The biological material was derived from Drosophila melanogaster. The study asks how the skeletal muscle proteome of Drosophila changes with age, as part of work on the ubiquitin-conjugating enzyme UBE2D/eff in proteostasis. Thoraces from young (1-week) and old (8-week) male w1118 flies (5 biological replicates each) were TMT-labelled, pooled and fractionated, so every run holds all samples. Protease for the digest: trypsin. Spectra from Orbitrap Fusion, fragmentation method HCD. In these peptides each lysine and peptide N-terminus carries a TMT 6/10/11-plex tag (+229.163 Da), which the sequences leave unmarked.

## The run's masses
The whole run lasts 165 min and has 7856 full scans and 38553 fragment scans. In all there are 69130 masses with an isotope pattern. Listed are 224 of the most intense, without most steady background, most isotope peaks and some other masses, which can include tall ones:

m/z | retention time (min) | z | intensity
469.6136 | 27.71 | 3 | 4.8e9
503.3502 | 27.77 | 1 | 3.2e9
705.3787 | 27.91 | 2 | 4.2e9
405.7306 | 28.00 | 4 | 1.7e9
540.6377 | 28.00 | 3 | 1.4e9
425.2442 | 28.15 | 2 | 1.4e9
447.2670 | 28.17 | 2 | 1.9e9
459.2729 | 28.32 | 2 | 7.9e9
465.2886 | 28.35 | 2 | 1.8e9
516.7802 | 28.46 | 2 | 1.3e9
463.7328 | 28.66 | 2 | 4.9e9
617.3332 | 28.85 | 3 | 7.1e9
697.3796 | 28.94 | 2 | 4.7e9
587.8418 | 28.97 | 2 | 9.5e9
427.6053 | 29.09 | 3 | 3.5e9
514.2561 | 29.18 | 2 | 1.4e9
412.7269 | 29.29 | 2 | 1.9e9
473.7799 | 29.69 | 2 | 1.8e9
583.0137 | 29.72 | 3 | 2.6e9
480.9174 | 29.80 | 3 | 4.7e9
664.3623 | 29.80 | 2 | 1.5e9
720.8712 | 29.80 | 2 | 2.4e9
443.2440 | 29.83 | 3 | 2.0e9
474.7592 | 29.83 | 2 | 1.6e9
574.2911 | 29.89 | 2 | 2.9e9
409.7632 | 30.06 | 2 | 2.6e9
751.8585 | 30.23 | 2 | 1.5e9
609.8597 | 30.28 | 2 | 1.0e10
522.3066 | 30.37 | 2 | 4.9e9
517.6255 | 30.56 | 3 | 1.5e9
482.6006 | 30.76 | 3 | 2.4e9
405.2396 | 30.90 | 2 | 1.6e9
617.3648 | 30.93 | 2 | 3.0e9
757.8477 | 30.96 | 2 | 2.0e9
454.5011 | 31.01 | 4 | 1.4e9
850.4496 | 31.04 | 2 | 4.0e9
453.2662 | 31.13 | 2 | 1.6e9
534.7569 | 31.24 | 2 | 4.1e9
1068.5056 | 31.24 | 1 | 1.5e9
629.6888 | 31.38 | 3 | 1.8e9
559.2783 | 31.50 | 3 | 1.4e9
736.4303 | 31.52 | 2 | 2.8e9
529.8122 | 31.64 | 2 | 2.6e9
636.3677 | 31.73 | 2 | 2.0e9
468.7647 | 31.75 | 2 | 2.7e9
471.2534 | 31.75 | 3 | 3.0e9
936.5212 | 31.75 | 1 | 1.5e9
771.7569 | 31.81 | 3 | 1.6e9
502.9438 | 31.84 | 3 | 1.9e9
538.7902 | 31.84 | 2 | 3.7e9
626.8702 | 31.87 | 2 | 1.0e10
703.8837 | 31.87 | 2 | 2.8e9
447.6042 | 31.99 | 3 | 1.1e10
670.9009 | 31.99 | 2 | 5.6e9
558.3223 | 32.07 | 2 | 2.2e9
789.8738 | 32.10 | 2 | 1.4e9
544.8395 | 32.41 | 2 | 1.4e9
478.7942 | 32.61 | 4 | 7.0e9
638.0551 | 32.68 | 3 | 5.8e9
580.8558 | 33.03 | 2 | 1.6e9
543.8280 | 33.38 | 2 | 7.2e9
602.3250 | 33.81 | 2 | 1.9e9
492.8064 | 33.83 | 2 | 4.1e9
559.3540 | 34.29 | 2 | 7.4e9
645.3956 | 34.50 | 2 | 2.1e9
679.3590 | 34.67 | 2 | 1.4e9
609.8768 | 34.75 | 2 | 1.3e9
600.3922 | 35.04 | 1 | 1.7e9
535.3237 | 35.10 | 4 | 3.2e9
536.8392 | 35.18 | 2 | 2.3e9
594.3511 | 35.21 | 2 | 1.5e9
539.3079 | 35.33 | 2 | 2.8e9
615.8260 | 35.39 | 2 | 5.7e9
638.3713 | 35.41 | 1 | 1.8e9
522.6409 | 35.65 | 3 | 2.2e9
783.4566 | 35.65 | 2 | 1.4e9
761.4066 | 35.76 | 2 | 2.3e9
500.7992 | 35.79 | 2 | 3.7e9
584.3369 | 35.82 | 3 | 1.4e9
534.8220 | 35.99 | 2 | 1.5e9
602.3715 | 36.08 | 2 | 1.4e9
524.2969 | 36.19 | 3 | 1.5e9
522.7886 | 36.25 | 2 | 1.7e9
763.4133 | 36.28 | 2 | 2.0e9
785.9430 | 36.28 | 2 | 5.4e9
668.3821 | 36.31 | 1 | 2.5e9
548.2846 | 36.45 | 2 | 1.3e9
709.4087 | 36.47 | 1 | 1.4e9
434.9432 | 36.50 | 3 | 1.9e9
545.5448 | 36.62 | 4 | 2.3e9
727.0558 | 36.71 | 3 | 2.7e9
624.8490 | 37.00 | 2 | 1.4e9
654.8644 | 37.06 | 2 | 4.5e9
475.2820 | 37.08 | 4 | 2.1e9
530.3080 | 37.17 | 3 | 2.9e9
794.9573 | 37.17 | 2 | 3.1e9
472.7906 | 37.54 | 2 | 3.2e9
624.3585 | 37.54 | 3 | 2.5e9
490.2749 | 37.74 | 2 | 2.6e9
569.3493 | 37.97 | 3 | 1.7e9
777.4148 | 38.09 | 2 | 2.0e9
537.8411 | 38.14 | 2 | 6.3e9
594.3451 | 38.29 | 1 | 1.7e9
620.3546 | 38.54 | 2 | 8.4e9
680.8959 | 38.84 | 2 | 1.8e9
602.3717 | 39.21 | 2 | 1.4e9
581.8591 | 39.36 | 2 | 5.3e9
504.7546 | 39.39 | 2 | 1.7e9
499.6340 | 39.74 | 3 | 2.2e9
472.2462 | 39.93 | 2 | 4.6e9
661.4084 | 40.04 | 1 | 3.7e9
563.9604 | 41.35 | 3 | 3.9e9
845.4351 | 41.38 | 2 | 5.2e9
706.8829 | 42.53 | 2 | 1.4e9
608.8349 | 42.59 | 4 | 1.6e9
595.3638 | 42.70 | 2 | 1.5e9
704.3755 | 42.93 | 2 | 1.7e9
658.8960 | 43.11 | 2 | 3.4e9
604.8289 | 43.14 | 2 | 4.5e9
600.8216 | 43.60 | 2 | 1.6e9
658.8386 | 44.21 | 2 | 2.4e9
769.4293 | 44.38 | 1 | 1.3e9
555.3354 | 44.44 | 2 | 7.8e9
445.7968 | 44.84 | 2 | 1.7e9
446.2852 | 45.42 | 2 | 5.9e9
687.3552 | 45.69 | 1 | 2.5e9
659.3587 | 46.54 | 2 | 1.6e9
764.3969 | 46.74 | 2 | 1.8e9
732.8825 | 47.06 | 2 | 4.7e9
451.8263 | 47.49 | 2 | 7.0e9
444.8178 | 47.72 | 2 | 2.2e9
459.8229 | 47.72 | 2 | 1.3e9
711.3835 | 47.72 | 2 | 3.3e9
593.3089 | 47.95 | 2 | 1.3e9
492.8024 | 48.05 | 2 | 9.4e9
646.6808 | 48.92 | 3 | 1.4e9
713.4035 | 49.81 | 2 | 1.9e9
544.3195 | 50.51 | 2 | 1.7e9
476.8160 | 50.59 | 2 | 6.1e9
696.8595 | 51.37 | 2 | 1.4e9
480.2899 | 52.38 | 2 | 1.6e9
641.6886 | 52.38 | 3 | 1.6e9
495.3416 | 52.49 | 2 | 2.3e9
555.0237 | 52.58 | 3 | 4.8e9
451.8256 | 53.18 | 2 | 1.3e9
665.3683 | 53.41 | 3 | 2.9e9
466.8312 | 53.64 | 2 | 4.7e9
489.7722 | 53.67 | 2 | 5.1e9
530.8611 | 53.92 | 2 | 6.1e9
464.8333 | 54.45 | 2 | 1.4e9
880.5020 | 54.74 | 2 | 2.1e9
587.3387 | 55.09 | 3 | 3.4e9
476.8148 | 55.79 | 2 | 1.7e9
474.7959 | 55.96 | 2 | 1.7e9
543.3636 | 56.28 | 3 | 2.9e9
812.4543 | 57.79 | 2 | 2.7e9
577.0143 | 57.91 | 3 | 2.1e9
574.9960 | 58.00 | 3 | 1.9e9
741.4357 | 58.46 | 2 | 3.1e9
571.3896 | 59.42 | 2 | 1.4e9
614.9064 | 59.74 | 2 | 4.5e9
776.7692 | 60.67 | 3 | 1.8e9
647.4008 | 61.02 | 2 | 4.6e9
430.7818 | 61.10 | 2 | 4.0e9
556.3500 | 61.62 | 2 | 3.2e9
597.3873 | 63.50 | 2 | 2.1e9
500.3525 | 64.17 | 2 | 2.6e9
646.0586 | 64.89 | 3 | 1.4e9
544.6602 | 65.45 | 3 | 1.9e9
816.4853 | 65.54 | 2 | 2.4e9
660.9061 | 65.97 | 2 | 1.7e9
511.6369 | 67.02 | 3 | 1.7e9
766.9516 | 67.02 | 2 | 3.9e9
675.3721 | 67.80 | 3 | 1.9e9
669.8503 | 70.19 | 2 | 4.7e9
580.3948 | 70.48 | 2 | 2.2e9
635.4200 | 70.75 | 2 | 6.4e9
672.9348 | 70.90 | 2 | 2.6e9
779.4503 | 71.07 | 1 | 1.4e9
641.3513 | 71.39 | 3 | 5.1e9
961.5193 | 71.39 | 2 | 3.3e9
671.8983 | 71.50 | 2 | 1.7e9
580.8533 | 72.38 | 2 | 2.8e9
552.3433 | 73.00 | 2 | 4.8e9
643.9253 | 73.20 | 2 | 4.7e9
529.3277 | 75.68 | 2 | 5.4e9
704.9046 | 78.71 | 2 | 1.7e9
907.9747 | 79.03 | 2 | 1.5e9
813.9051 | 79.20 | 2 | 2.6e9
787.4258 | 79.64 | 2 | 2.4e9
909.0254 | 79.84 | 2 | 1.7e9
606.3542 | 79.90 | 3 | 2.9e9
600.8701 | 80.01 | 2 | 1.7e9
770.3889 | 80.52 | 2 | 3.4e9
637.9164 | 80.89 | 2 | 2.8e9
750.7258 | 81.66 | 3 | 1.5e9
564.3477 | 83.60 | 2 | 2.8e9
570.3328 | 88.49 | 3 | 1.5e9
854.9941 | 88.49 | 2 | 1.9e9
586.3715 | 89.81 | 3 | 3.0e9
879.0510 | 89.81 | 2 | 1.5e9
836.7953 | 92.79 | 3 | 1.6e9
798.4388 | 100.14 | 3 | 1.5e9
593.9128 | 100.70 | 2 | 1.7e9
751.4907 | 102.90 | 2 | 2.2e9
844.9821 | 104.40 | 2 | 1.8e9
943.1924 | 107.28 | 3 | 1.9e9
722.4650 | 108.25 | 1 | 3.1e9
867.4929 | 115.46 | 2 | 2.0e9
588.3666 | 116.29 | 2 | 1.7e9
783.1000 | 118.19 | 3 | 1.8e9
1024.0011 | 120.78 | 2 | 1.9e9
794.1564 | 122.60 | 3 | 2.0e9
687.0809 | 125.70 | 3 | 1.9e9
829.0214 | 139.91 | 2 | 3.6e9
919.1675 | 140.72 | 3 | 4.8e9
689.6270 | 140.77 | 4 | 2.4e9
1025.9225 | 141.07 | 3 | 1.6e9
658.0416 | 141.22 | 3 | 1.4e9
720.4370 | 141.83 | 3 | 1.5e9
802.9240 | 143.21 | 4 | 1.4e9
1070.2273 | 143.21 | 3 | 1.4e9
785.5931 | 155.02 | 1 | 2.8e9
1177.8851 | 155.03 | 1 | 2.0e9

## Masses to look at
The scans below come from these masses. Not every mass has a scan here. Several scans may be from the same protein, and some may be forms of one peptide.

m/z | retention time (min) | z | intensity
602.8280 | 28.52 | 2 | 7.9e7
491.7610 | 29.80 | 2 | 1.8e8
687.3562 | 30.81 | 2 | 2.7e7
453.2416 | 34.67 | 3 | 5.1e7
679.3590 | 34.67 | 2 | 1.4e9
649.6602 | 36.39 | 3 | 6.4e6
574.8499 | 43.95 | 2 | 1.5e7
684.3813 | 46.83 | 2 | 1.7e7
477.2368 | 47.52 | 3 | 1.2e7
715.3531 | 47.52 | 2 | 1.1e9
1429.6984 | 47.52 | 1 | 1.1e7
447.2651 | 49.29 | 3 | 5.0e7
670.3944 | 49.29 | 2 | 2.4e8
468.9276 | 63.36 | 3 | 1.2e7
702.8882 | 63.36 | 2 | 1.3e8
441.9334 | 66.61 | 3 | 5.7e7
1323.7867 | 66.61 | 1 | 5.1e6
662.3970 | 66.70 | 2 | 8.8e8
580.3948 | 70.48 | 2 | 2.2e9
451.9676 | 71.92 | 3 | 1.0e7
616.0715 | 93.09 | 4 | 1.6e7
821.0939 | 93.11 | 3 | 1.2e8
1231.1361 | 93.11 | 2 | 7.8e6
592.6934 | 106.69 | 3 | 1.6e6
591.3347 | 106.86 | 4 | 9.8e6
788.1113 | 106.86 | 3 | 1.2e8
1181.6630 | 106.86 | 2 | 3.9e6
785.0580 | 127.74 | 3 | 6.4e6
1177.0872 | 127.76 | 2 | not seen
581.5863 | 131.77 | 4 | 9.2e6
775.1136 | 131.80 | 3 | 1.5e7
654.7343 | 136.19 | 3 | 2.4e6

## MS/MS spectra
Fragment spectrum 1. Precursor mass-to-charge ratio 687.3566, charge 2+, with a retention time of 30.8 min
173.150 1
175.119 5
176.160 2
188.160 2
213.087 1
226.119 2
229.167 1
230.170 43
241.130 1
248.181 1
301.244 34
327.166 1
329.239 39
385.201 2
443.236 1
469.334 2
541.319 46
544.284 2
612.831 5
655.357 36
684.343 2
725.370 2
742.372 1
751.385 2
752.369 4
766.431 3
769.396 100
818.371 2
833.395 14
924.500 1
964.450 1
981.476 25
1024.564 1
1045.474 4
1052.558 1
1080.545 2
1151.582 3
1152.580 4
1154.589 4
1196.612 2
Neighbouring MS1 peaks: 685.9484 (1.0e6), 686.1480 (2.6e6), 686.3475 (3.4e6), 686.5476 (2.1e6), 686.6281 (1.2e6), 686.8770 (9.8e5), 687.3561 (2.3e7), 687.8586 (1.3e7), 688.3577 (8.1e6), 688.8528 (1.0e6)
Identified fragments: y1 175.119, y7 833.395, y9 1045.474, b1 329.239, b3 541.319, b5 766.431, b7 924.500, b8 1052.558, y4-CH4SO 443.236, y5-CH4SO 544.284, y7-CH4SO 769.396, y9-CH4SO 981.476, a1 301.244, a8 1024.564, precursor-CH4SO(2+) 655.357, int. PQT 327.166, tag ion 230.170
Plausible peptides:
* VPDPQTGQM(+15.99)R [firm, 99%]
Source protein: Proline dehydrogenase 1, mitochondrial (slgA, Q04499)

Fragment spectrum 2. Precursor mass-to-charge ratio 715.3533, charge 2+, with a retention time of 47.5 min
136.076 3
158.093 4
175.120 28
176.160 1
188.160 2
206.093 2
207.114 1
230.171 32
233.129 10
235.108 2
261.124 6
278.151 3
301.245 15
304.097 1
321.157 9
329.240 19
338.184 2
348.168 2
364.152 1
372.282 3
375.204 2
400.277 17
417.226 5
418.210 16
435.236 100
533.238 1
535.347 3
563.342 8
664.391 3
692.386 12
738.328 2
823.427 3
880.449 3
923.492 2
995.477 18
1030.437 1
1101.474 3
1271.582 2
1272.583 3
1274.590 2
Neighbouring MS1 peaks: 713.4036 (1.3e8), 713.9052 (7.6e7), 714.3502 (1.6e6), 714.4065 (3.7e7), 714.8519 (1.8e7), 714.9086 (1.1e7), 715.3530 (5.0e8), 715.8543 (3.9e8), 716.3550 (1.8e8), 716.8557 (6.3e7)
Identified fragments: y1 175.120, y2 338.184, y3 435.236, y6 738.328, y8 1030.437, y9 1101.474, b1 329.240, b2 400.277, b3 563.342, b4 692.386, b5 823.427, b6 880.449, b7 995.477, y1-NH3 158.093, y2-NH3 321.157, y3-H2O 417.226, y3-NH3 418.210, y4-NH3 533.238, a1 301.245, a2 372.282, a3 535.347, a4 664.391, int. AY-CO 207.114, int. PY-CO 233.129, int. AY 235.108, int. PY 261.124, int. MGD 304.097, int. AYE 364.152, imm(Y) 136.076, tag ion 230.171
Plausible peptides:
* VAYEMGDPYR [firm, 99%]
Source protein: alanine transaminase (Alat, Q9VYD9)

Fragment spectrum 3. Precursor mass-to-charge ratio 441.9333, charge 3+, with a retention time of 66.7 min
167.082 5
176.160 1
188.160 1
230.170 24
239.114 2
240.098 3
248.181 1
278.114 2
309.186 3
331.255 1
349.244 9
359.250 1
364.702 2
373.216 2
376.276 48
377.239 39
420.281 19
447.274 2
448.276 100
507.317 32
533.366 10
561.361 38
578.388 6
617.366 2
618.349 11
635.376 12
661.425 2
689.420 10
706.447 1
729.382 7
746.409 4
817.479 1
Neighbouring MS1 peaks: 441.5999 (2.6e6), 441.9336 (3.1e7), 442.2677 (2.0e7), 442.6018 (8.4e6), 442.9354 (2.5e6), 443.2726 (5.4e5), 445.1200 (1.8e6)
Identified fragments: y1 376.276, y2 507.317, y3 635.376, b1 377.239, b2 448.276, b3 561.361, b4 689.420, b5 817.479, y1-NH3 359.250, y3-H2O 617.366, y3-NH3 618.349, y4-NH3 746.409, a1 349.244, a2 420.281, a3 533.366, a4 661.425, tag ion 230.170
Plausible peptides:
* FAIQQMK [firm, 99%]
Source protein: Proline dehydrogenase 1, mitochondrial (slgA, Q04499)

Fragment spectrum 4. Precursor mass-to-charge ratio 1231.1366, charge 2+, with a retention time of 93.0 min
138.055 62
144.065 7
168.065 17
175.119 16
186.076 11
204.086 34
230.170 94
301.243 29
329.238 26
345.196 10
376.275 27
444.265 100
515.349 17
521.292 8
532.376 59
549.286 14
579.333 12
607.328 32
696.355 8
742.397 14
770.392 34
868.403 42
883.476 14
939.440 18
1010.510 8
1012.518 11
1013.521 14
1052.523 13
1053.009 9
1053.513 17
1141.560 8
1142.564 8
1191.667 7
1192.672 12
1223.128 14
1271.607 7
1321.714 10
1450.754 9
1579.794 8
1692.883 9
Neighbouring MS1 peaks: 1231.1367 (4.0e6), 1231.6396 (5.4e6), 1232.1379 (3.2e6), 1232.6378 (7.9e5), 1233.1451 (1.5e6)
Identified fragments: y1 376.275, y2 532.376, y8 1191.667, b1 329.238, b2 444.265, b3 607.328, b4 770.392, b5 883.476, b6 1012.518, b7 1141.560, y2-NH3 515.349, a1 301.243, a3 579.333, a4 742.397, tag ion 230.170, b6 M+1 1013.521, b7 M+1 1142.564
Plausible peptides:
* VDYYLEEETGWSLDRK [firm, 99%]
Source protein: alanine transaminase (Alat, Q9VYD9)

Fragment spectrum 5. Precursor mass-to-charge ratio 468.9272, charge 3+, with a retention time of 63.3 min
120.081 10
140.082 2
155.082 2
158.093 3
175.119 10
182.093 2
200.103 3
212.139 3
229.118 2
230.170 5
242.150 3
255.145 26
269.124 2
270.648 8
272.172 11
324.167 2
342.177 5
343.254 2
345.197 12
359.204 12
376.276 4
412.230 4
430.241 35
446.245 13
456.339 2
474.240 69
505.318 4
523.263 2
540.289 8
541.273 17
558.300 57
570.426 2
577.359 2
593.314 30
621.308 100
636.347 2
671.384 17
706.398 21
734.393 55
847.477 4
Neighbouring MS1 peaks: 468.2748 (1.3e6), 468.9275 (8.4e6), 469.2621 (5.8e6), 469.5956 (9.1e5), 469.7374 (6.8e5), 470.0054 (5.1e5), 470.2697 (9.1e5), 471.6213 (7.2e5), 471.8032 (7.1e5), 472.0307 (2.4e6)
Identified fragments: y1 175.119, y2 272.172, y3 359.204, y4 430.241, y5 558.300, y6 671.384, b1 345.197, b2 474.240, b3 621.308, b4 734.393, b5 847.477, y1-NH3 158.093, y2-NH3 255.145, y3-NH3 342.177, y4-H2O 412.230, y5-H2O 540.289, y5-NH3 541.273, y5-H2O(2+) 270.648, a2 446.245, a3 593.314, a4 706.398, int. QA 200.103, int. IQ 242.150, imm(F) 120.081, tag ion 230.170
Plausible peptides:
* DEFLIQASPR [firm, 99%]
Source protein: Ras-related protein Rab7 (Rab7, O76742)

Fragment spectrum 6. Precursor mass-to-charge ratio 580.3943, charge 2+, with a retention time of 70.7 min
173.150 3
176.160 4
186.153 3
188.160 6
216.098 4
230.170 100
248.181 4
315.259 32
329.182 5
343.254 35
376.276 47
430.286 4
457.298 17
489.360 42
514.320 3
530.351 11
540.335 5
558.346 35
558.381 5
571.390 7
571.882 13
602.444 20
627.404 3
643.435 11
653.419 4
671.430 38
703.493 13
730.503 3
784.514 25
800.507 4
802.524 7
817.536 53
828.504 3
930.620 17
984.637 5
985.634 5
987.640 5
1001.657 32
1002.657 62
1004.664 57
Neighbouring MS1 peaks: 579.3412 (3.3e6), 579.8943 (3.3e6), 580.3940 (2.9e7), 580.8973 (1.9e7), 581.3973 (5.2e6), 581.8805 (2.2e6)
Identified fragments: none
Plausible peptides: unassigned

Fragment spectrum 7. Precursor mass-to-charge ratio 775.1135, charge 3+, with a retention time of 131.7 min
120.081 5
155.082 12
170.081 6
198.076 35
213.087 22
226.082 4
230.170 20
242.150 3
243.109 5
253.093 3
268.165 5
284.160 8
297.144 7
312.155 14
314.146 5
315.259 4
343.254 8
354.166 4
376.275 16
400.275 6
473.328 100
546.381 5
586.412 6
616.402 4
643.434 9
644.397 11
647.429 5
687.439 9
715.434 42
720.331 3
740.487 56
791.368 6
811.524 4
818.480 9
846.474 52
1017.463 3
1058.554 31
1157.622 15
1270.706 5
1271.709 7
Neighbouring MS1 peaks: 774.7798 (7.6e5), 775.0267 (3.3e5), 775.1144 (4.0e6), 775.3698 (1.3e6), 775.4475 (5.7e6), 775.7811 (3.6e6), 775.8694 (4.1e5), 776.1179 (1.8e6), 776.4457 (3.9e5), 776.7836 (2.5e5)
Identified fragments: y1 376.275, y2 473.328, y3 586.412, y4 643.434, y5 740.487, y6 811.524, b1 343.254, b2 400.275, b4 644.397, b5 715.434, b6 846.474, b8 1058.554, b9 1157.622, b10 1270.706, a1 315.259, a4 616.402, a5 687.439, a6 818.480, int. GP 155.082, int. PD 213.087, int. IQ 242.150, int. QN 243.109, int. PGL 268.165, int. PDV 312.155, int. QNA 314.146, imm(F) 120.081, tag ion 230.170, b10 M+1 1271.709
Plausible peptides:
* IGPFAMPDVIQNAPGLPK [firm, 99%]
Source protein: Acetyl-coenzyme A synthetase (AcCoAS, Q9VP61)

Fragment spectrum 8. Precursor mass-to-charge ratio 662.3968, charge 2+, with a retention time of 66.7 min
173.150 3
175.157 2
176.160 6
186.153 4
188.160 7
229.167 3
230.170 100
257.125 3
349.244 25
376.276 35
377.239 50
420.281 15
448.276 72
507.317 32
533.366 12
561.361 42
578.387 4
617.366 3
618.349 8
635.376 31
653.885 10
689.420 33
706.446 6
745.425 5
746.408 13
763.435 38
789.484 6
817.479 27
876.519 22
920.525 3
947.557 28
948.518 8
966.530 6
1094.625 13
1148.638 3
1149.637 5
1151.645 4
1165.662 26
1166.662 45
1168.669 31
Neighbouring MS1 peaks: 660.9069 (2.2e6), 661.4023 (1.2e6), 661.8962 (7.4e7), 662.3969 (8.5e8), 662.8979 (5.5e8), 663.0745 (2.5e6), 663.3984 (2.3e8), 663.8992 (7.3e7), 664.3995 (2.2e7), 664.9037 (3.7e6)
The same neutral mass as scan 3, in a different charge state and at about the same time. The peaks in common include scan 3's b1, b2, b3, b4, b5, y1, y2 and y3.
Identified fragments: y1 376.276, y2 507.317, y3 635.376, y4 763.435, y5 876.519, y6 947.557, b1 377.239, b2 448.276, b3 561.361, b4 689.420, b5 817.479, b6 948.518, y3-H2O 617.366, y3-NH3 618.349, y4-H2O 745.425, y4-NH3 746.408, a1 349.244, a2 420.281, a3 533.366, a5 789.484, a6 920.525, precursor-NH3(2+) 653.885, int. QQ 257.125, tag ion 230.170
Plausible peptides:
* FAIQQMK [firm, 99%]
Source protein: Proline dehydrogenase 1, mitochondrial (slgA, Q04499)

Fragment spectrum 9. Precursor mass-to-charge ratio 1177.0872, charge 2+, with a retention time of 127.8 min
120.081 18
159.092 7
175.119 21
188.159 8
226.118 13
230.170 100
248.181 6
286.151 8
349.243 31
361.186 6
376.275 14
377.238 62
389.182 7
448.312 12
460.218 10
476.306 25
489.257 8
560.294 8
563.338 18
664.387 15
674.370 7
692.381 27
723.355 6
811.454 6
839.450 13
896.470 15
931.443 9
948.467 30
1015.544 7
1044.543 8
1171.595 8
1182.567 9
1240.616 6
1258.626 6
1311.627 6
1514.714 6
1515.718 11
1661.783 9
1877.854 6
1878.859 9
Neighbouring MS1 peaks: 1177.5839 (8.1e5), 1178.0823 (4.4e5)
Identified fragments: y1 175.119, y3 489.257, y4 560.294, y5 723.355, y8 948.467, y10 1182.567, y13 1514.714, y14 1661.783, y16 1877.854, b1 377.238, b2 476.306, b3 563.338, b4 692.381, b5 839.450, b6 896.470, b8 1171.595, b9 1258.626, y2-NH3 286.151, y8-NH3 931.443, b4-H2O 674.370, b9-H2O 1240.616, a1 349.243, a2 448.312, a4 664.387, a5 811.454, int. PGA 226.118, int. SFPG 389.182, int. QSFP 460.218, imm(F) 120.081, imm(W) 159.092, tag ion 230.170, y13 M+1 1515.718, y16 M+1 1878.859
Plausible peptides:
* FVSEFGFQSFPGAYAWQR [firm, 99%]
Source protein: beta-mannosidase (beta-Man, Q9VMY5)

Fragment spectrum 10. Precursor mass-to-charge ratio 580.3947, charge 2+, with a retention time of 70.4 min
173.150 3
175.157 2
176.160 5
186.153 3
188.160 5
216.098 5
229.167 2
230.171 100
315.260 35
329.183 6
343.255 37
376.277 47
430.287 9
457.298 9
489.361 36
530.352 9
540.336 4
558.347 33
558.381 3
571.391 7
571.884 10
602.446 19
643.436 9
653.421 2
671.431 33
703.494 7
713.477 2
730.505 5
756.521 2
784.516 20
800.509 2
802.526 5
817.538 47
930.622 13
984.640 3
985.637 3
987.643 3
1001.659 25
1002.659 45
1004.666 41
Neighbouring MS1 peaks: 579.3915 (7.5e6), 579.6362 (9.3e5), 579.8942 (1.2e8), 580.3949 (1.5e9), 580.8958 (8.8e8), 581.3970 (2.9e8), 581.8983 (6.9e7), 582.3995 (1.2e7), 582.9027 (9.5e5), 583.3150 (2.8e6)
Identified fragments: none
Plausible peptides: unassigned

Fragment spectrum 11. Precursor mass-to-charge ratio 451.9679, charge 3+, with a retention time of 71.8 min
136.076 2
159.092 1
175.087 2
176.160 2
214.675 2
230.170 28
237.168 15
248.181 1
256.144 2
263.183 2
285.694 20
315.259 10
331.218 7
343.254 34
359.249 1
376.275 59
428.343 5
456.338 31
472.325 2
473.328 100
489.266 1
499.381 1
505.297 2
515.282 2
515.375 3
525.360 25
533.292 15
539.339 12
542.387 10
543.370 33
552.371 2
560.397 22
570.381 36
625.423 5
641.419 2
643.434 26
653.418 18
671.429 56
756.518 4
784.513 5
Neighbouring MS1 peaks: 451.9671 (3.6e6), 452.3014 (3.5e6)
Identified fragments: y1 376.275, y2 473.328, y2(2+) 237.168, y3 570.381, y3(2+) 285.694, b1 343.254, b2 456.338, b3 543.370, b4 671.429, b5 784.513, y1-NH3 359.249, y3-H2O 552.371, b3-H2O 525.360, b4-H2O 653.418, a1 315.259, a2 428.343, a3 515.375, a4 643.434, a5 756.518, tag ion 230.170
Plausible peptides:
* LISQIPPK [firm, 99%]
Source protein: Proline dehydrogenase 1, mitochondrial (slgA, Q04499)

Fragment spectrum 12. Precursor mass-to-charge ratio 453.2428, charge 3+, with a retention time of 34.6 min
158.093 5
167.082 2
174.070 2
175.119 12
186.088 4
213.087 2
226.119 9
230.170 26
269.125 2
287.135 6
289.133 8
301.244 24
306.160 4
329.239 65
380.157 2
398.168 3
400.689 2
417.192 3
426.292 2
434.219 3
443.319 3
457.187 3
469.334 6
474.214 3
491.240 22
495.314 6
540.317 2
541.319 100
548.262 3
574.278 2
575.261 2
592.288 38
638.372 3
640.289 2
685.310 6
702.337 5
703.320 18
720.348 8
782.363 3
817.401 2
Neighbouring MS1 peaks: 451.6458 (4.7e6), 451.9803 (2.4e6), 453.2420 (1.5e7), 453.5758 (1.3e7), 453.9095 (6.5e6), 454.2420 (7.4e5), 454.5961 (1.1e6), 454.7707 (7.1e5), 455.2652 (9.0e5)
Compared with scan 1, this peptide measures about 15.99 Da lighter. Recurring here: that scan's b1, b3 and y1. Shifted by that mass: scan 1's y7 to 817.401.
Identified fragments: y1 175.119, y2 306.160, y3 434.219, y4 491.240, y5 592.288, y6 720.348, y7 817.401, b1 329.239, b2 426.292, b3 541.319, b4 638.372, y1-NH3 158.093, y2-NH3 289.133, y3-NH3 417.192, y4-NH3 474.214, y5-H2O 574.278, y5-NH3 575.261, y6-H2O 702.337, y6-NH3 703.320, y7-NH3(2+) 400.689, a1 301.244, int. GQ 186.088, int. PD 213.087, int. PQ 226.119, int. QTG-H2O 269.125, int. QTG 287.135, tag ion 230.170
Plausible peptides:
* VPDPQTGQMR [firm, 99%]
Source protein: Proline dehydrogenase 1, mitochondrial (slgA, Q04499)

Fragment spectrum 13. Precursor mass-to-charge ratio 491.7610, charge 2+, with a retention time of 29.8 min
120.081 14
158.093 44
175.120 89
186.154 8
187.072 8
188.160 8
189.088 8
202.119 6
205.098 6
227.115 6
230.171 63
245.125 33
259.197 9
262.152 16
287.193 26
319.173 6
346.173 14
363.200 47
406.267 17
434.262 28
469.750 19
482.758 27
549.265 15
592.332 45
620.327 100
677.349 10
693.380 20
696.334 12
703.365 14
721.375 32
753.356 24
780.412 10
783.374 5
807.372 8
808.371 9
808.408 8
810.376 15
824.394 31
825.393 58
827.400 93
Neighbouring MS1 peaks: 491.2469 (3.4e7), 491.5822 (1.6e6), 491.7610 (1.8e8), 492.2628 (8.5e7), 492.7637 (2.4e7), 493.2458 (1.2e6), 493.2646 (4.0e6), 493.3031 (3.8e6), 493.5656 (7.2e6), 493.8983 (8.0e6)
Identified fragments: y1 175.120, y2 262.152, y3 363.200, y5 549.265, y6 696.334, b1 287.193, b2 434.262, b4 620.327, b5 721.375, b6 808.408, y1-NH3 158.093, y2-NH3 245.125, y3-NH3 346.173, b5-H2O 703.365, a1 259.197, a2 406.267, a4 592.332, a5 693.380, a6 780.412, precursor-H2O(2+) 482.758, int. GE 187.072, int. TS 189.088, int. FG 205.098, imm(F) 120.081, tag ion 230.171
Plausible peptides:
* GFGETSR [firm, 98%]
Source protein: Mitochondrial import inner membrane translocase subunit Tim21 (Dmel\CG7382, Q9VMR0)

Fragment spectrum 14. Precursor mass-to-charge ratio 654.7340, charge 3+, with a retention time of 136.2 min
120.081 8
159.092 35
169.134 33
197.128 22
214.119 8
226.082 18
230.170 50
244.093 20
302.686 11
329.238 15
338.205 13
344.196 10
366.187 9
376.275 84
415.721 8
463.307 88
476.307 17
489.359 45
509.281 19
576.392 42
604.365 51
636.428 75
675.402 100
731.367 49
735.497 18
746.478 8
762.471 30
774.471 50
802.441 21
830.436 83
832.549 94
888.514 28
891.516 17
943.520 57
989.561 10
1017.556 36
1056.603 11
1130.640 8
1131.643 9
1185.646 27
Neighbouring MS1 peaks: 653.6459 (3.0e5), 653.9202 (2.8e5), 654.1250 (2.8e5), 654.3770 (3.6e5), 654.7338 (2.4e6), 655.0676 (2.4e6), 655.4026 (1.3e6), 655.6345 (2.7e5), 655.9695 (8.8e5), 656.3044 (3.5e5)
Identified fragments: y1 376.275, y2 489.359, y3 636.428, y4 735.497, y5 832.549, b1 329.238, b2 476.307, b3 604.365, b4 675.402, b5 774.471, b6 888.514, b7 1017.556, b8 1130.640, a5 746.478, a7 989.561, int. PV-CO 169.134, int. PV 197.128, int. VN 214.119, int. NE-H2O 226.082, int. NE 244.093, int. PVF 344.196, imm(F) 120.081, tag ion 230.170, b8 M+1 1131.643
Plausible peptides:
* VFQAVNELPVFLK [firm, 99%]
Source protein: Cytochrome c oxidase subunit 7A-like 2, isoform A (COX7AL2, Q6IHY5)

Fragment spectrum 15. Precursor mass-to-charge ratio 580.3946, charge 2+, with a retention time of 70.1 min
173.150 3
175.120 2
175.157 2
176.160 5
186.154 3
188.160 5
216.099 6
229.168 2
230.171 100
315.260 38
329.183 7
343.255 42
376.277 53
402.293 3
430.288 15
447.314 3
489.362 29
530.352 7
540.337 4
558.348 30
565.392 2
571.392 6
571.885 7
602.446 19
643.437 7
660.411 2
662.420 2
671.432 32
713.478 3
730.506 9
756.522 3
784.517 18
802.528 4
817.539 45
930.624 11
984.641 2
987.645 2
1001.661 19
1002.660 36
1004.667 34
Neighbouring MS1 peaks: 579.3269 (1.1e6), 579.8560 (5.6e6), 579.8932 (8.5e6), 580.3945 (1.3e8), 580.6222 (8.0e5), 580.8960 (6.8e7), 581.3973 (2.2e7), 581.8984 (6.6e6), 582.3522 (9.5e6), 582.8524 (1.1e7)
Identified fragments: none
Plausible peptides: no reliable match

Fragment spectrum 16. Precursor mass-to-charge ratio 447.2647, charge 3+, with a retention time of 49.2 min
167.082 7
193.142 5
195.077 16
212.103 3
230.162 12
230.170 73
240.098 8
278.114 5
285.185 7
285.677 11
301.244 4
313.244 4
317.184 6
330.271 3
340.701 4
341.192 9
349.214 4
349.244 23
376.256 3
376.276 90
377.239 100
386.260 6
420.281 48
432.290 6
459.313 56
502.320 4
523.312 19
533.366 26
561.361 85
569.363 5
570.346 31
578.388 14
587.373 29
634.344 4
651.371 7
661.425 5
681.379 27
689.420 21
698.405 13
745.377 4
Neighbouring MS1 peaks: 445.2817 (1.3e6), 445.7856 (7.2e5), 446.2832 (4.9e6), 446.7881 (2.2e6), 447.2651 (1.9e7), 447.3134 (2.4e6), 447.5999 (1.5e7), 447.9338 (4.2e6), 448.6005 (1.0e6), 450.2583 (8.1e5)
Relative to scan 8, the neutral mass is about 15.99 Da heavier. Shared peaks include scan 8's b1, b3, b4 and y1. Moved by the same mass: scan 8's y2 to 523.312, y3 to 651.371.
Identified fragments: y1 376.276, y2 523.312, y3 651.371, b1 377.239, b3 561.361, b4 689.420, y2-CH4SO 459.313, y3-CH4SO 587.373, y3-NH3 634.344, a1 349.244, a2 420.281, a3 533.366, a4 661.425, tag ion 230.170
Plausible peptides:
* FAIQQM(+15.99)K [firm, 98%]
Source protein: Proline dehydrogenase 1, mitochondrial (slgA, Q04499)

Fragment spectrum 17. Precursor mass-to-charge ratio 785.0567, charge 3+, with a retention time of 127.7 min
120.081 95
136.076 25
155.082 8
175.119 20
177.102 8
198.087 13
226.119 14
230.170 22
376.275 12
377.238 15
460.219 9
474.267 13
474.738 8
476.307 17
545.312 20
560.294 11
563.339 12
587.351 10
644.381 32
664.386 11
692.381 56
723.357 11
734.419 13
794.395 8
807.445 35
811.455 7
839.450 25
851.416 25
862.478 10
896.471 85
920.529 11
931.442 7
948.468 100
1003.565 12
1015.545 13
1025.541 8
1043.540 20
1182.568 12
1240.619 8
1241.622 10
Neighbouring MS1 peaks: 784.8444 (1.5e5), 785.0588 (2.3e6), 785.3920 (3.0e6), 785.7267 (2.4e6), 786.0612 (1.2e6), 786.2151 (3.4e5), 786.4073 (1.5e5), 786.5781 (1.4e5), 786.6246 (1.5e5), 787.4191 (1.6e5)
The same neutral mass as scan 9, in a different charge state and at about the same time. The peaks in common include that scan's b4, b5, b6, y1, y4, y5, y8 and y10.
Identified fragments: y1 175.119, y4 560.294, y5 723.357, y6 794.395, y7 851.416, y8 948.468, y8(2+) 474.738, y10 1182.568, b1 377.238, b2 476.307, b3 563.339, b4 692.381, b5 839.450, b6 896.471, b7 1043.540, y8-NH3 931.442, b9-H2O 1240.619, a4 664.386, a5 811.455, a7 1015.545, int. PG 155.082, int. PGA 226.119, int. QSFP 460.219, imm(F) 120.081, imm(Y) 136.076, tag ion 230.170, b9-H2O M+1 1241.622
Plausible peptides:
* FVSEFGFQSFPGAYAWQR [firm, 99%]
Source protein: beta-mannosidase (beta-Man, Q9VMY5)

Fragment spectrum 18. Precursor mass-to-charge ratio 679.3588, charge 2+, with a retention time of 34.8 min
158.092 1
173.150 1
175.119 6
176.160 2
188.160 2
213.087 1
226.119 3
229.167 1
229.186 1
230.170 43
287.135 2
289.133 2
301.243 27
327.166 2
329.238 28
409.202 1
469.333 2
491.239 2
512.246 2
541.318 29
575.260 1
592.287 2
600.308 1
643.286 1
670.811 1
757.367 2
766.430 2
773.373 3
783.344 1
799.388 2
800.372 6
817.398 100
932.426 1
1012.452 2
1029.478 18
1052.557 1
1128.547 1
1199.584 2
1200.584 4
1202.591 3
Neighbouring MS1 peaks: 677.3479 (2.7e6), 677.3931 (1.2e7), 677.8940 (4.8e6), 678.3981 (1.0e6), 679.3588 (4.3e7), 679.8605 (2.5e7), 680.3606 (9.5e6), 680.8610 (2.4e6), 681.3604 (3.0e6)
Same neutral mass as scan 12, at another charge and at about the same time. Recurring here: that scan's b1, b3, y1, y4, y5 and y7.
Identified fragments: y1 175.119, y4 491.239, y5 592.287, y7 817.398, y7(2+) 409.202, y8 932.426, y9 1029.478, b1 329.238, b3 541.318, b5 766.430, b8 1052.557, y1-NH3 158.092, y2-NH3 289.133, y5-NH3 575.260, y7-H2O 799.388, y7-NH3 800.372, y9-NH3 1012.452, a1 301.243, int. PD 213.087, int. PQ 226.119, int. QTG 287.135, int. PQT 327.166, int. PQTGQ 512.246, int. PQTGQM 643.286, tag ion 230.170
Plausible peptides:
* VPDPQTGQMR [firm, 99%]
Source protein: Proline dehydrogenase 1, mitochondrial (slgA, Q04499)

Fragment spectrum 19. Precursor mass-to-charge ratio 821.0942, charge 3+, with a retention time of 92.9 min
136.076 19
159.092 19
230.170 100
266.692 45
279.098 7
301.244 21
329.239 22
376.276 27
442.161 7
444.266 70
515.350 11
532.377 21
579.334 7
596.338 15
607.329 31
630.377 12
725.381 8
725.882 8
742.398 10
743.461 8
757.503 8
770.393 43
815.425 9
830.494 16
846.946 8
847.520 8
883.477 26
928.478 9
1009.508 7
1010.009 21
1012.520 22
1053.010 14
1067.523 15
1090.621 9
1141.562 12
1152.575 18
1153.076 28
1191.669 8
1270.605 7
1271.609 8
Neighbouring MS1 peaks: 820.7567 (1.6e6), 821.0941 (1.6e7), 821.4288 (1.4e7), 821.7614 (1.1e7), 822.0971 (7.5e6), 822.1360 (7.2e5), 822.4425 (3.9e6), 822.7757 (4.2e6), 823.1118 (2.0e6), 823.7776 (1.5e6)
The same neutral mass as scan 4, in a different charge state and at about the same time. Recurring here: scan 4's b3, b4, b5, b6, b7, y1, y2 and y8.
Identified fragments: y1 376.276, y2 532.377, y2(2+) 266.692, y5 847.520, y7 1090.621, y8 1191.669, y8(2+) 596.338, y10(2+) 725.381, y14(2+) 1009.508, b1 329.239, b2 444.266, b3 607.329, b4 770.393, b5 883.477, b6 1012.520, b7 1141.562, b8 1270.605, y2-NH3 515.350, y3-NH3 630.377, y4-NH3 743.461, y5-NH3 830.494, a1 301.244, a3 579.334, a4 742.398, precursor-NH3(3+) 815.425, int. DY 279.098, int. DYY 442.161, imm(Y) 136.076, imm(W) 159.092, tag ion 230.170, y10(2+) M+1 725.882, b8 M+1 1271.609
Plausible peptides:
* VDYYLEEETGWSLDRK [firm, 99%]
Source protein: alanine transaminase (Alat, Q9VYD9)

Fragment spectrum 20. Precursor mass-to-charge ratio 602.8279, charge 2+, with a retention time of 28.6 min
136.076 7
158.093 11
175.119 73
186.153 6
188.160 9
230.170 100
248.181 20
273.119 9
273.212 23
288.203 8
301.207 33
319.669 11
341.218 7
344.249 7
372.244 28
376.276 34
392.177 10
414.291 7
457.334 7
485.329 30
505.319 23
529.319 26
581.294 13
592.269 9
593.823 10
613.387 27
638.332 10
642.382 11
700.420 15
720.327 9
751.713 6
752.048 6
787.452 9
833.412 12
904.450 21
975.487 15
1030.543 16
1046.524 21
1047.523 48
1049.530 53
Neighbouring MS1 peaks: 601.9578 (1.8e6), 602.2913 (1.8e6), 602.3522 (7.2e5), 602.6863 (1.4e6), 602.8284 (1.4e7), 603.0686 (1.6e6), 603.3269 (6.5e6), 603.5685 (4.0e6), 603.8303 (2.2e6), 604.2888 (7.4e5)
Identified fragments: y1 175.119, y5 592.269, y6 720.327, y7 833.412, y8 904.450, b1 301.207, b2 372.244, b3 485.329, b4 613.387, b5 700.420, b6 787.452, b8 1030.543, y1-NH3 158.093, y2-NH3 273.119, a1 273.212, a2 344.249, a3 457.334, precursor-H2O(2+) 593.823, tag ion 230.170
Plausible peptides:
* AALQSSQDR [firm, 99%]
Source protein: Probable cytochrome P450 6t1 (Cyp6t1, Q9VRI9)

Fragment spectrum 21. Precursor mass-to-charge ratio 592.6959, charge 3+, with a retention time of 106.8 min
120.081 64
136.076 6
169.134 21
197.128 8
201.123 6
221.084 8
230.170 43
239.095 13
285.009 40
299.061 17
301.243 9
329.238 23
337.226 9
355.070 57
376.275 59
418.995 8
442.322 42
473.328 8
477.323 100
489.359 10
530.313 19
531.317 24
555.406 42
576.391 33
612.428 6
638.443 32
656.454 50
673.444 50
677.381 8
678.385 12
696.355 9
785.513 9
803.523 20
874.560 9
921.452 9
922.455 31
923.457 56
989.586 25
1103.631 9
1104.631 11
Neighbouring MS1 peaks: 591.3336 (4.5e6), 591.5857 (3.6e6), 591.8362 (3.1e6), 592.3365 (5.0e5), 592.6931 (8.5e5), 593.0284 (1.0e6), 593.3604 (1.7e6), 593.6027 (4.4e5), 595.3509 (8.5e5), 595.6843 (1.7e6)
Identified fragments: y1 376.275, y2 477.323, y3 576.391, y4 673.444, y4(2+) 337.226, b1 329.238, b2 442.322, b3 555.406, b4 656.454, b5 803.523, b6 874.560, b7 989.586, b8 1103.631, b4-H2O 638.443, b5-H2O 785.513, a1 301.243, int. PV-CO 169.134, int. PV 197.128, int. VT 201.123, imm(F) 120.081, tag ion 230.170, b8 M+1 1104.631
Plausible peptides:
* VLITFADNPVTK [firm, 99%]
Source protein: Probable ribosome production factor 1 (CG6712, Q9VKB4)

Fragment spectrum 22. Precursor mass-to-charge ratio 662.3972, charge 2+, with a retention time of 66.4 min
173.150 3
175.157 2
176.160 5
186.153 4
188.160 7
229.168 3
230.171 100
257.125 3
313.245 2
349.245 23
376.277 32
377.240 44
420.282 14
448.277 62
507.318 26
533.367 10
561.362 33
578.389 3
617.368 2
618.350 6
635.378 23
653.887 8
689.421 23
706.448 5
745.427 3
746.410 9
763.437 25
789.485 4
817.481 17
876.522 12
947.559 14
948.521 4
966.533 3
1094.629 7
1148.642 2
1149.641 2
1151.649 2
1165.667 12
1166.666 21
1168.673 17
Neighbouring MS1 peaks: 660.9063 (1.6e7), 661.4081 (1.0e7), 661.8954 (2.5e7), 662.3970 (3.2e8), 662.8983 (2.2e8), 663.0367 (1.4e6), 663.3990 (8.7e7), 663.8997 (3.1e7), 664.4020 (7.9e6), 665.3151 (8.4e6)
The same precursor as scan 8 and at about the same time. The peaks in common include scan 8's b5, b6, y1, y2, y3, y4, y5 and y6.
Identified fragments: y1 376.277, y2 507.318, y3 635.378, y4 763.437, y5 876.522, y6 947.559, b1 377.240, b2 448.277, b3 561.362, b4 689.421, b5 817.481, b6 948.521, y3-H2O 617.368, y3-NH3 618.350, y4-H2O 745.427, y4-NH3 746.410, a1 349.245, a2 420.282, a3 533.367, a5 789.485, precursor-NH3(2+) 653.887, int. QQ 257.125, tag ion 230.171
Plausible peptides:
* FAIQQMK [firm, 99%]
Source protein: Proline dehydrogenase 1, mitochondrial (slgA, Q04499)

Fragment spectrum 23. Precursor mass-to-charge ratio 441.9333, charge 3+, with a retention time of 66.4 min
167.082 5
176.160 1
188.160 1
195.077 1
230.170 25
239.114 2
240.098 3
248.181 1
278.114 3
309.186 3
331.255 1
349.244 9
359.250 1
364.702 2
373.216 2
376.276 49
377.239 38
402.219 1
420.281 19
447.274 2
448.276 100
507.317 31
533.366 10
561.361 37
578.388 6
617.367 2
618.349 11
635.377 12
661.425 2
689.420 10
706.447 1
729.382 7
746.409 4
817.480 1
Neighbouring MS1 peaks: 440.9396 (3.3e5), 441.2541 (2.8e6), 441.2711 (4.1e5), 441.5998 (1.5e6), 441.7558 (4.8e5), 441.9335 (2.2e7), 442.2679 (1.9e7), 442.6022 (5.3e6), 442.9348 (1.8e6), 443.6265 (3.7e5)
Same precursor as scan 3 and at about the same time. Shared peaks include that scan's b1, b2, b3, b4, b5, y1, y2 and y3.
Identified fragments: y1 376.276, y2 507.317, y3 635.377, b1 377.239, b2 448.276, b3 561.361, b4 689.420, b5 817.480, y1-NH3 359.250, y3-H2O 617.367, y3-NH3 618.349, y4-NH3 746.409, a1 349.244, a2 420.281, a3 533.366, a4 661.425, tag ion 230.170
Plausible peptides:
* FAIQQMK [firm, 99%]
Source protein: Proline dehydrogenase 1, mitochondrial (slgA, Q04499)

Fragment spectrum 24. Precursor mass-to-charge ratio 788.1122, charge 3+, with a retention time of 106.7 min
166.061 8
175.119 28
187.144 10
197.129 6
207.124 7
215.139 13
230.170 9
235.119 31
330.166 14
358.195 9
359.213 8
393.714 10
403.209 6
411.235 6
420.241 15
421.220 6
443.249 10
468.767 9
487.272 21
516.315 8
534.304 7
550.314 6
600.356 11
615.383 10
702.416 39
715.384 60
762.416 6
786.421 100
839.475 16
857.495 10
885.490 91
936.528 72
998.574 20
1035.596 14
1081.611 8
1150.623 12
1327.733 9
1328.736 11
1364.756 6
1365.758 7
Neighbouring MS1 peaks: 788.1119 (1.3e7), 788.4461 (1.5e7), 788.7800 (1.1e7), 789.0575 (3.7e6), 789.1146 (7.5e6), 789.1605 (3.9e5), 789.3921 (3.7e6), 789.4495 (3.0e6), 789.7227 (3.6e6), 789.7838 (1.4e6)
Identified fragments: y1 175.119, y4 516.315, y5 615.383, y6 702.416, y7 839.475, y7(2+) 420.241, y8 936.528, y8(2+) 468.767, y9 1035.596, y10 1150.623, y12 1364.756, b1 359.213, b2 487.272, b3 600.356, b4 715.384, b5 786.421, b6 885.490, b7 998.574, b10 1327.733, y7-H2O(2+) 411.235, b8-H2O 1081.611, a6 857.495, int. IT-CO 187.144, int. VP 197.129, int. PH-CO 207.124, int. IT 215.139, int. PH 235.119, int. TLD 330.166, int. VPHS 421.220, int. ITLD 443.249, int. PHSVI 534.304, tag ion 230.170, b10 M+1 1328.736, y12 M+1 1365.758
Plausible peptides:
* EQIDAVITLDVPHSVIIDR [firm, 99%]
Source protein: GTP:AMP phosphotransferase, mitochondrial (Ak3, Q9VGU6)

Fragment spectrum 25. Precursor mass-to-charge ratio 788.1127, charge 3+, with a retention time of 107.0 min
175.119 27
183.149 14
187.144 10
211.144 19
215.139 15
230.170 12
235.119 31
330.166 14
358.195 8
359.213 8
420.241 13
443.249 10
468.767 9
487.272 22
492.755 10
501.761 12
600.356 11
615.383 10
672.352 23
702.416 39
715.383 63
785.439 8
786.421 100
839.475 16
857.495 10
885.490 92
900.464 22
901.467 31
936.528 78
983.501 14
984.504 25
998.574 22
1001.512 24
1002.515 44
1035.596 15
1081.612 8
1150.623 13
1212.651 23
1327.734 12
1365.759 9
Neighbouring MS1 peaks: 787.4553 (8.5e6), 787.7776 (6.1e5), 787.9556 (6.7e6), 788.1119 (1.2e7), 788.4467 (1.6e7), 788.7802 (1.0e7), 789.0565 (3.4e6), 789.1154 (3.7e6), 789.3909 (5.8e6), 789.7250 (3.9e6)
The same precursor as scan 24 and at about the same time. The peaks in common include that scan's y5, y6, y7, y7(2+), y8, y8(2+), y9 and y10.
Identified fragments: y1 175.119, y5 615.383, y6 702.416, y7 839.475, y7(2+) 420.241, y8 936.528, y8(2+) 468.767, y9 1035.596, y10 1150.623, b1 359.213, b2 487.272, b3 600.356, b4 715.383, b5 786.421, b6 885.490, b7 998.574, b10 1327.734, b8-H2O 1081.612, a6 857.495, int. IT-CO 187.144, int. IT 215.139, int. PH 235.119, int. TLD 330.166, int. ITLD 443.249, tag ion 230.170
Plausible peptides:
* EQIDAVITLDVPHSVIIDR [firm, 99%]
Source protein: GTP:AMP phosphotransferase, mitochondrial (Ak3, Q9VGU6)

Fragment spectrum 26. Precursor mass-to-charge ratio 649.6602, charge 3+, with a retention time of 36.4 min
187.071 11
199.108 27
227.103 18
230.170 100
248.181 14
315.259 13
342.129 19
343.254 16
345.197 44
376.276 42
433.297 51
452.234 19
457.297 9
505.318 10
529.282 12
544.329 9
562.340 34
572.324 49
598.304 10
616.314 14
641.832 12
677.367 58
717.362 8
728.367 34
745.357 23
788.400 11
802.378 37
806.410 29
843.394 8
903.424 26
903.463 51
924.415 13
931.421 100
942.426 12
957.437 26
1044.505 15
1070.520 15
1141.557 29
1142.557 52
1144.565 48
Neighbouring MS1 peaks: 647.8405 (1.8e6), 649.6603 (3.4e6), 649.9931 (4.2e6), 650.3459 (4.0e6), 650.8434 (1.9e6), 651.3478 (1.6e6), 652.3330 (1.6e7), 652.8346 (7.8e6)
Identified fragments: y1 376.276, y2 433.297, y3 562.340, y4 677.367, y5 806.410, y6 903.463, y6(2+) 452.234, b1 345.197, b3 529.282, b4 616.314, b5 745.357, b6 802.378, b7 931.421, b8 1044.505, b9 1141.557, y3-H2O 544.329, y5-H2O 788.400, b4-H2O 598.304, a5 717.362, a7 903.424, int. EG 187.071, int. PE-CO 199.108, int. PE 227.103, int. PED 342.129, tag ion 230.170
Plausible peptides:
* DPSSEGELPEDEGK [firm, 99%]
Source protein: Sugar phosphate phosphatase (Dmel\CG2921, Q9W298)

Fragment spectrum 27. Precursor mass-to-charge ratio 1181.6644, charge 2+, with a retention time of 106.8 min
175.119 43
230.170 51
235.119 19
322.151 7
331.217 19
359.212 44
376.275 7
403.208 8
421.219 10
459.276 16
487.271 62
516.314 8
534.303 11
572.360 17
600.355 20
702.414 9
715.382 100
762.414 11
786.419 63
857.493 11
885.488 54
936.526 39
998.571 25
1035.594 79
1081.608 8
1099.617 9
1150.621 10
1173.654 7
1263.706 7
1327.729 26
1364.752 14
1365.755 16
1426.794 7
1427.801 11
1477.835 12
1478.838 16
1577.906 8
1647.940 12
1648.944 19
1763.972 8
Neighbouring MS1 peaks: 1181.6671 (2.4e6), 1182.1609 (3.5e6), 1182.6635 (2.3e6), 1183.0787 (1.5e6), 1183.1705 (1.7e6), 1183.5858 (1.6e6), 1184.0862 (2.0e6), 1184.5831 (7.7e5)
Same neutral mass as scan 24, in a different charge state and at about the same time. Recurring here: scan 24's b10, y1, y4, y6, y8, y9, y10 and y12.
Identified fragments: y1 175.119, y4 516.314, y6 702.414, y8 936.526, y9 1035.594, y10 1150.621, y11 1263.706, y12 1364.752, y13 1477.835, y15 1647.940, b1 359.212, b2 487.271, b3 600.355, b4 715.382, b5 786.419, b6 885.488, b7 998.571, b8 1099.617, b10 1327.729, b11 1426.794, b8-H2O 1081.608, a1 331.217, a2 459.276, a3 572.360, a6 857.493, int. PH 235.119, int. PHS 322.151, int. VPHS 421.219, int. PHSVI 534.303, tag ion 230.170, y12 M+1 1365.755, b11 M+1 1427.801, y13 M+1 1478.838, y15 M+1 1648.944
Plausible peptides:
* EQIDAVITLDVPHSVIIDR [firm, 99%]
Source protein: GTP:AMP phosphotransferase, mitochondrial (Ak3, Q9VGU6)

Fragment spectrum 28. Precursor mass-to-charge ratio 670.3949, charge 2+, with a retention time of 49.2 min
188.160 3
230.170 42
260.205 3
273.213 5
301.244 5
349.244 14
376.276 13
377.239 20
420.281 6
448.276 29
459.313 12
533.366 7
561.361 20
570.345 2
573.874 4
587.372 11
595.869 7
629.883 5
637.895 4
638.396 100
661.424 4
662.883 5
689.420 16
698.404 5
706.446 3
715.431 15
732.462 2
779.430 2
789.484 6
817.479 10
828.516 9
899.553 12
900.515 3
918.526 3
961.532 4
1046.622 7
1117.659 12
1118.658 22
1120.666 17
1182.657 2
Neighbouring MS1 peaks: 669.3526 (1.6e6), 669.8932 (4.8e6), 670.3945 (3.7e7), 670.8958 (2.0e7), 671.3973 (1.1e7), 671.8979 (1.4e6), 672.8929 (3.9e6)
The same neutral mass as scan 16, in a different charge state and at about the same time. Recurring here: scan 16's b1, b3, b4 and y1.
Identified fragments: y1 376.276, y4 779.430, b1 377.239, b2 448.276, b3 561.361, b4 689.420, b5 817.479, y2-CH4SO 459.313, y3-CH4SO 587.372, y4-CH4SO 715.431, y5-CH4SO 828.516, y6-CH4SO 899.553, b6-CH4SO 900.515, a1 349.244, a2 420.281, a3 533.366, a4 661.424, a5 789.484, precursor-CH4SO(2+) 638.396, tag ion 230.170
Plausible peptides:
* FAIQQM(+15.99)K [firm, 99%]
Source protein: Proline dehydrogenase 1, mitochondrial (slgA, Q04499)

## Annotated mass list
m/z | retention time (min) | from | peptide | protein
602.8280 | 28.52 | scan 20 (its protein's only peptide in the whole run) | AALQSSQDR | Cyp6t1 (rests on one peptide)
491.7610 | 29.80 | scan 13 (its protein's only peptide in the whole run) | GFGETSR | Mitochondrial import inner membrane translocase subunit Tim21 (Q9VMR0) (rests on one peptide)
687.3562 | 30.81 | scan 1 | VPDPQTGQM(+15.99)R | slgA
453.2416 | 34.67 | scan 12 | VPDPQTGQMR | slgA
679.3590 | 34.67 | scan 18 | VPDPQTGQMR | slgA
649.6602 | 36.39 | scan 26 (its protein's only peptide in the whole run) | DPSSEGELPEDEGK | Sugar phosphate phosphatase (Q9W298) (rests on one peptide)
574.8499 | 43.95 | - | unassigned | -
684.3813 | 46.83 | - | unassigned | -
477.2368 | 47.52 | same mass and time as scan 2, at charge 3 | VAYEMGDPYR | Alat
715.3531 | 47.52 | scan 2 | VAYEMGDPYR | Alat
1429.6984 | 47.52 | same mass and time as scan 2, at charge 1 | VAYEMGDPYR | Alat
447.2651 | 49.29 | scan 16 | FAIQQM(+15.99)K | slgA
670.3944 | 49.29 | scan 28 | FAIQQM(+15.99)K | slgA
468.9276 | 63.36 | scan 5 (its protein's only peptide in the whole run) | DEFLIQASPR | Rab7 (rests on one peptide)
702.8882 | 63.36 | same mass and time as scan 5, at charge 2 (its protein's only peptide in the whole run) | DEFLIQASPR | Rab7 (rests on one peptide)
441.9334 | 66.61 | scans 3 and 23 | FAIQQMK | slgA
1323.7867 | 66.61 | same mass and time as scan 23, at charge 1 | FAIQQMK | slgA
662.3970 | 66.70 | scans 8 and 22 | FAIQQMK | slgA
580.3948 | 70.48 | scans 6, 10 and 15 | unassigned | -
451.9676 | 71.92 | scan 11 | LISQIPPK | slgA
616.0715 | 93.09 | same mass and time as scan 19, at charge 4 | VDYYLEEETGWSLDRK | Alat
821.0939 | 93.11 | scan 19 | VDYYLEEETGWSLDRK | Alat
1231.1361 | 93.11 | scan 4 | VDYYLEEETGWSLDRK | Alat
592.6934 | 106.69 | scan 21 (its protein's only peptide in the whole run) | VLITFADNPVTK | CG6712 (rests on one peptide)
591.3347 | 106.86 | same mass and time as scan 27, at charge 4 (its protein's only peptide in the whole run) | EQIDAVITLDVPHSVIIDR | Ak3 (rests on one peptide)
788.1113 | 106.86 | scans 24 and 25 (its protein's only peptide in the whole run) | EQIDAVITLDVPHSVIIDR | Ak3 (rests on one peptide)
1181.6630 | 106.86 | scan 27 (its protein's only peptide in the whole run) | EQIDAVITLDVPHSVIIDR | Ak3 (rests on one peptide)
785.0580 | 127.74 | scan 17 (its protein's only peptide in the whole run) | FVSEFGFQSFPGAYAWQR | beta-Man (rests on one peptide)
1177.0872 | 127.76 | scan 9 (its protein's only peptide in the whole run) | FVSEFGFQSFPGAYAWQR | beta-Man (rests on one peptide)
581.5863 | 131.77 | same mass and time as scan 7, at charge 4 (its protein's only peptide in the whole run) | IGPFAMPDVIQNAPGLPK | AcCoAS (rests on one peptide)
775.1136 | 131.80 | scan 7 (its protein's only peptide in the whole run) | IGPFAMPDVIQNAPGLPK | AcCoAS (rests on one peptide)
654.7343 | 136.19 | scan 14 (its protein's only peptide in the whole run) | VFQAVNELPVFLK | COX7AL2 (rests on one peptide)

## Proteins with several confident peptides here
- Scans 1, 3, 8, 11, 12, 16, 18, 22, 23 and 28: 3 peptides of Proline dehydrogenase 1, mitochondrial (slgA, Q04499). These scans cover residues 401-410, 412-419 and 580-586 of its 681 residues.
- Scans 2, 4 and 19: 2 peptides of alanine transaminase (Alat, Q9VYD9). These scans cover residues 284-299 and 372-381 of its 575 residues.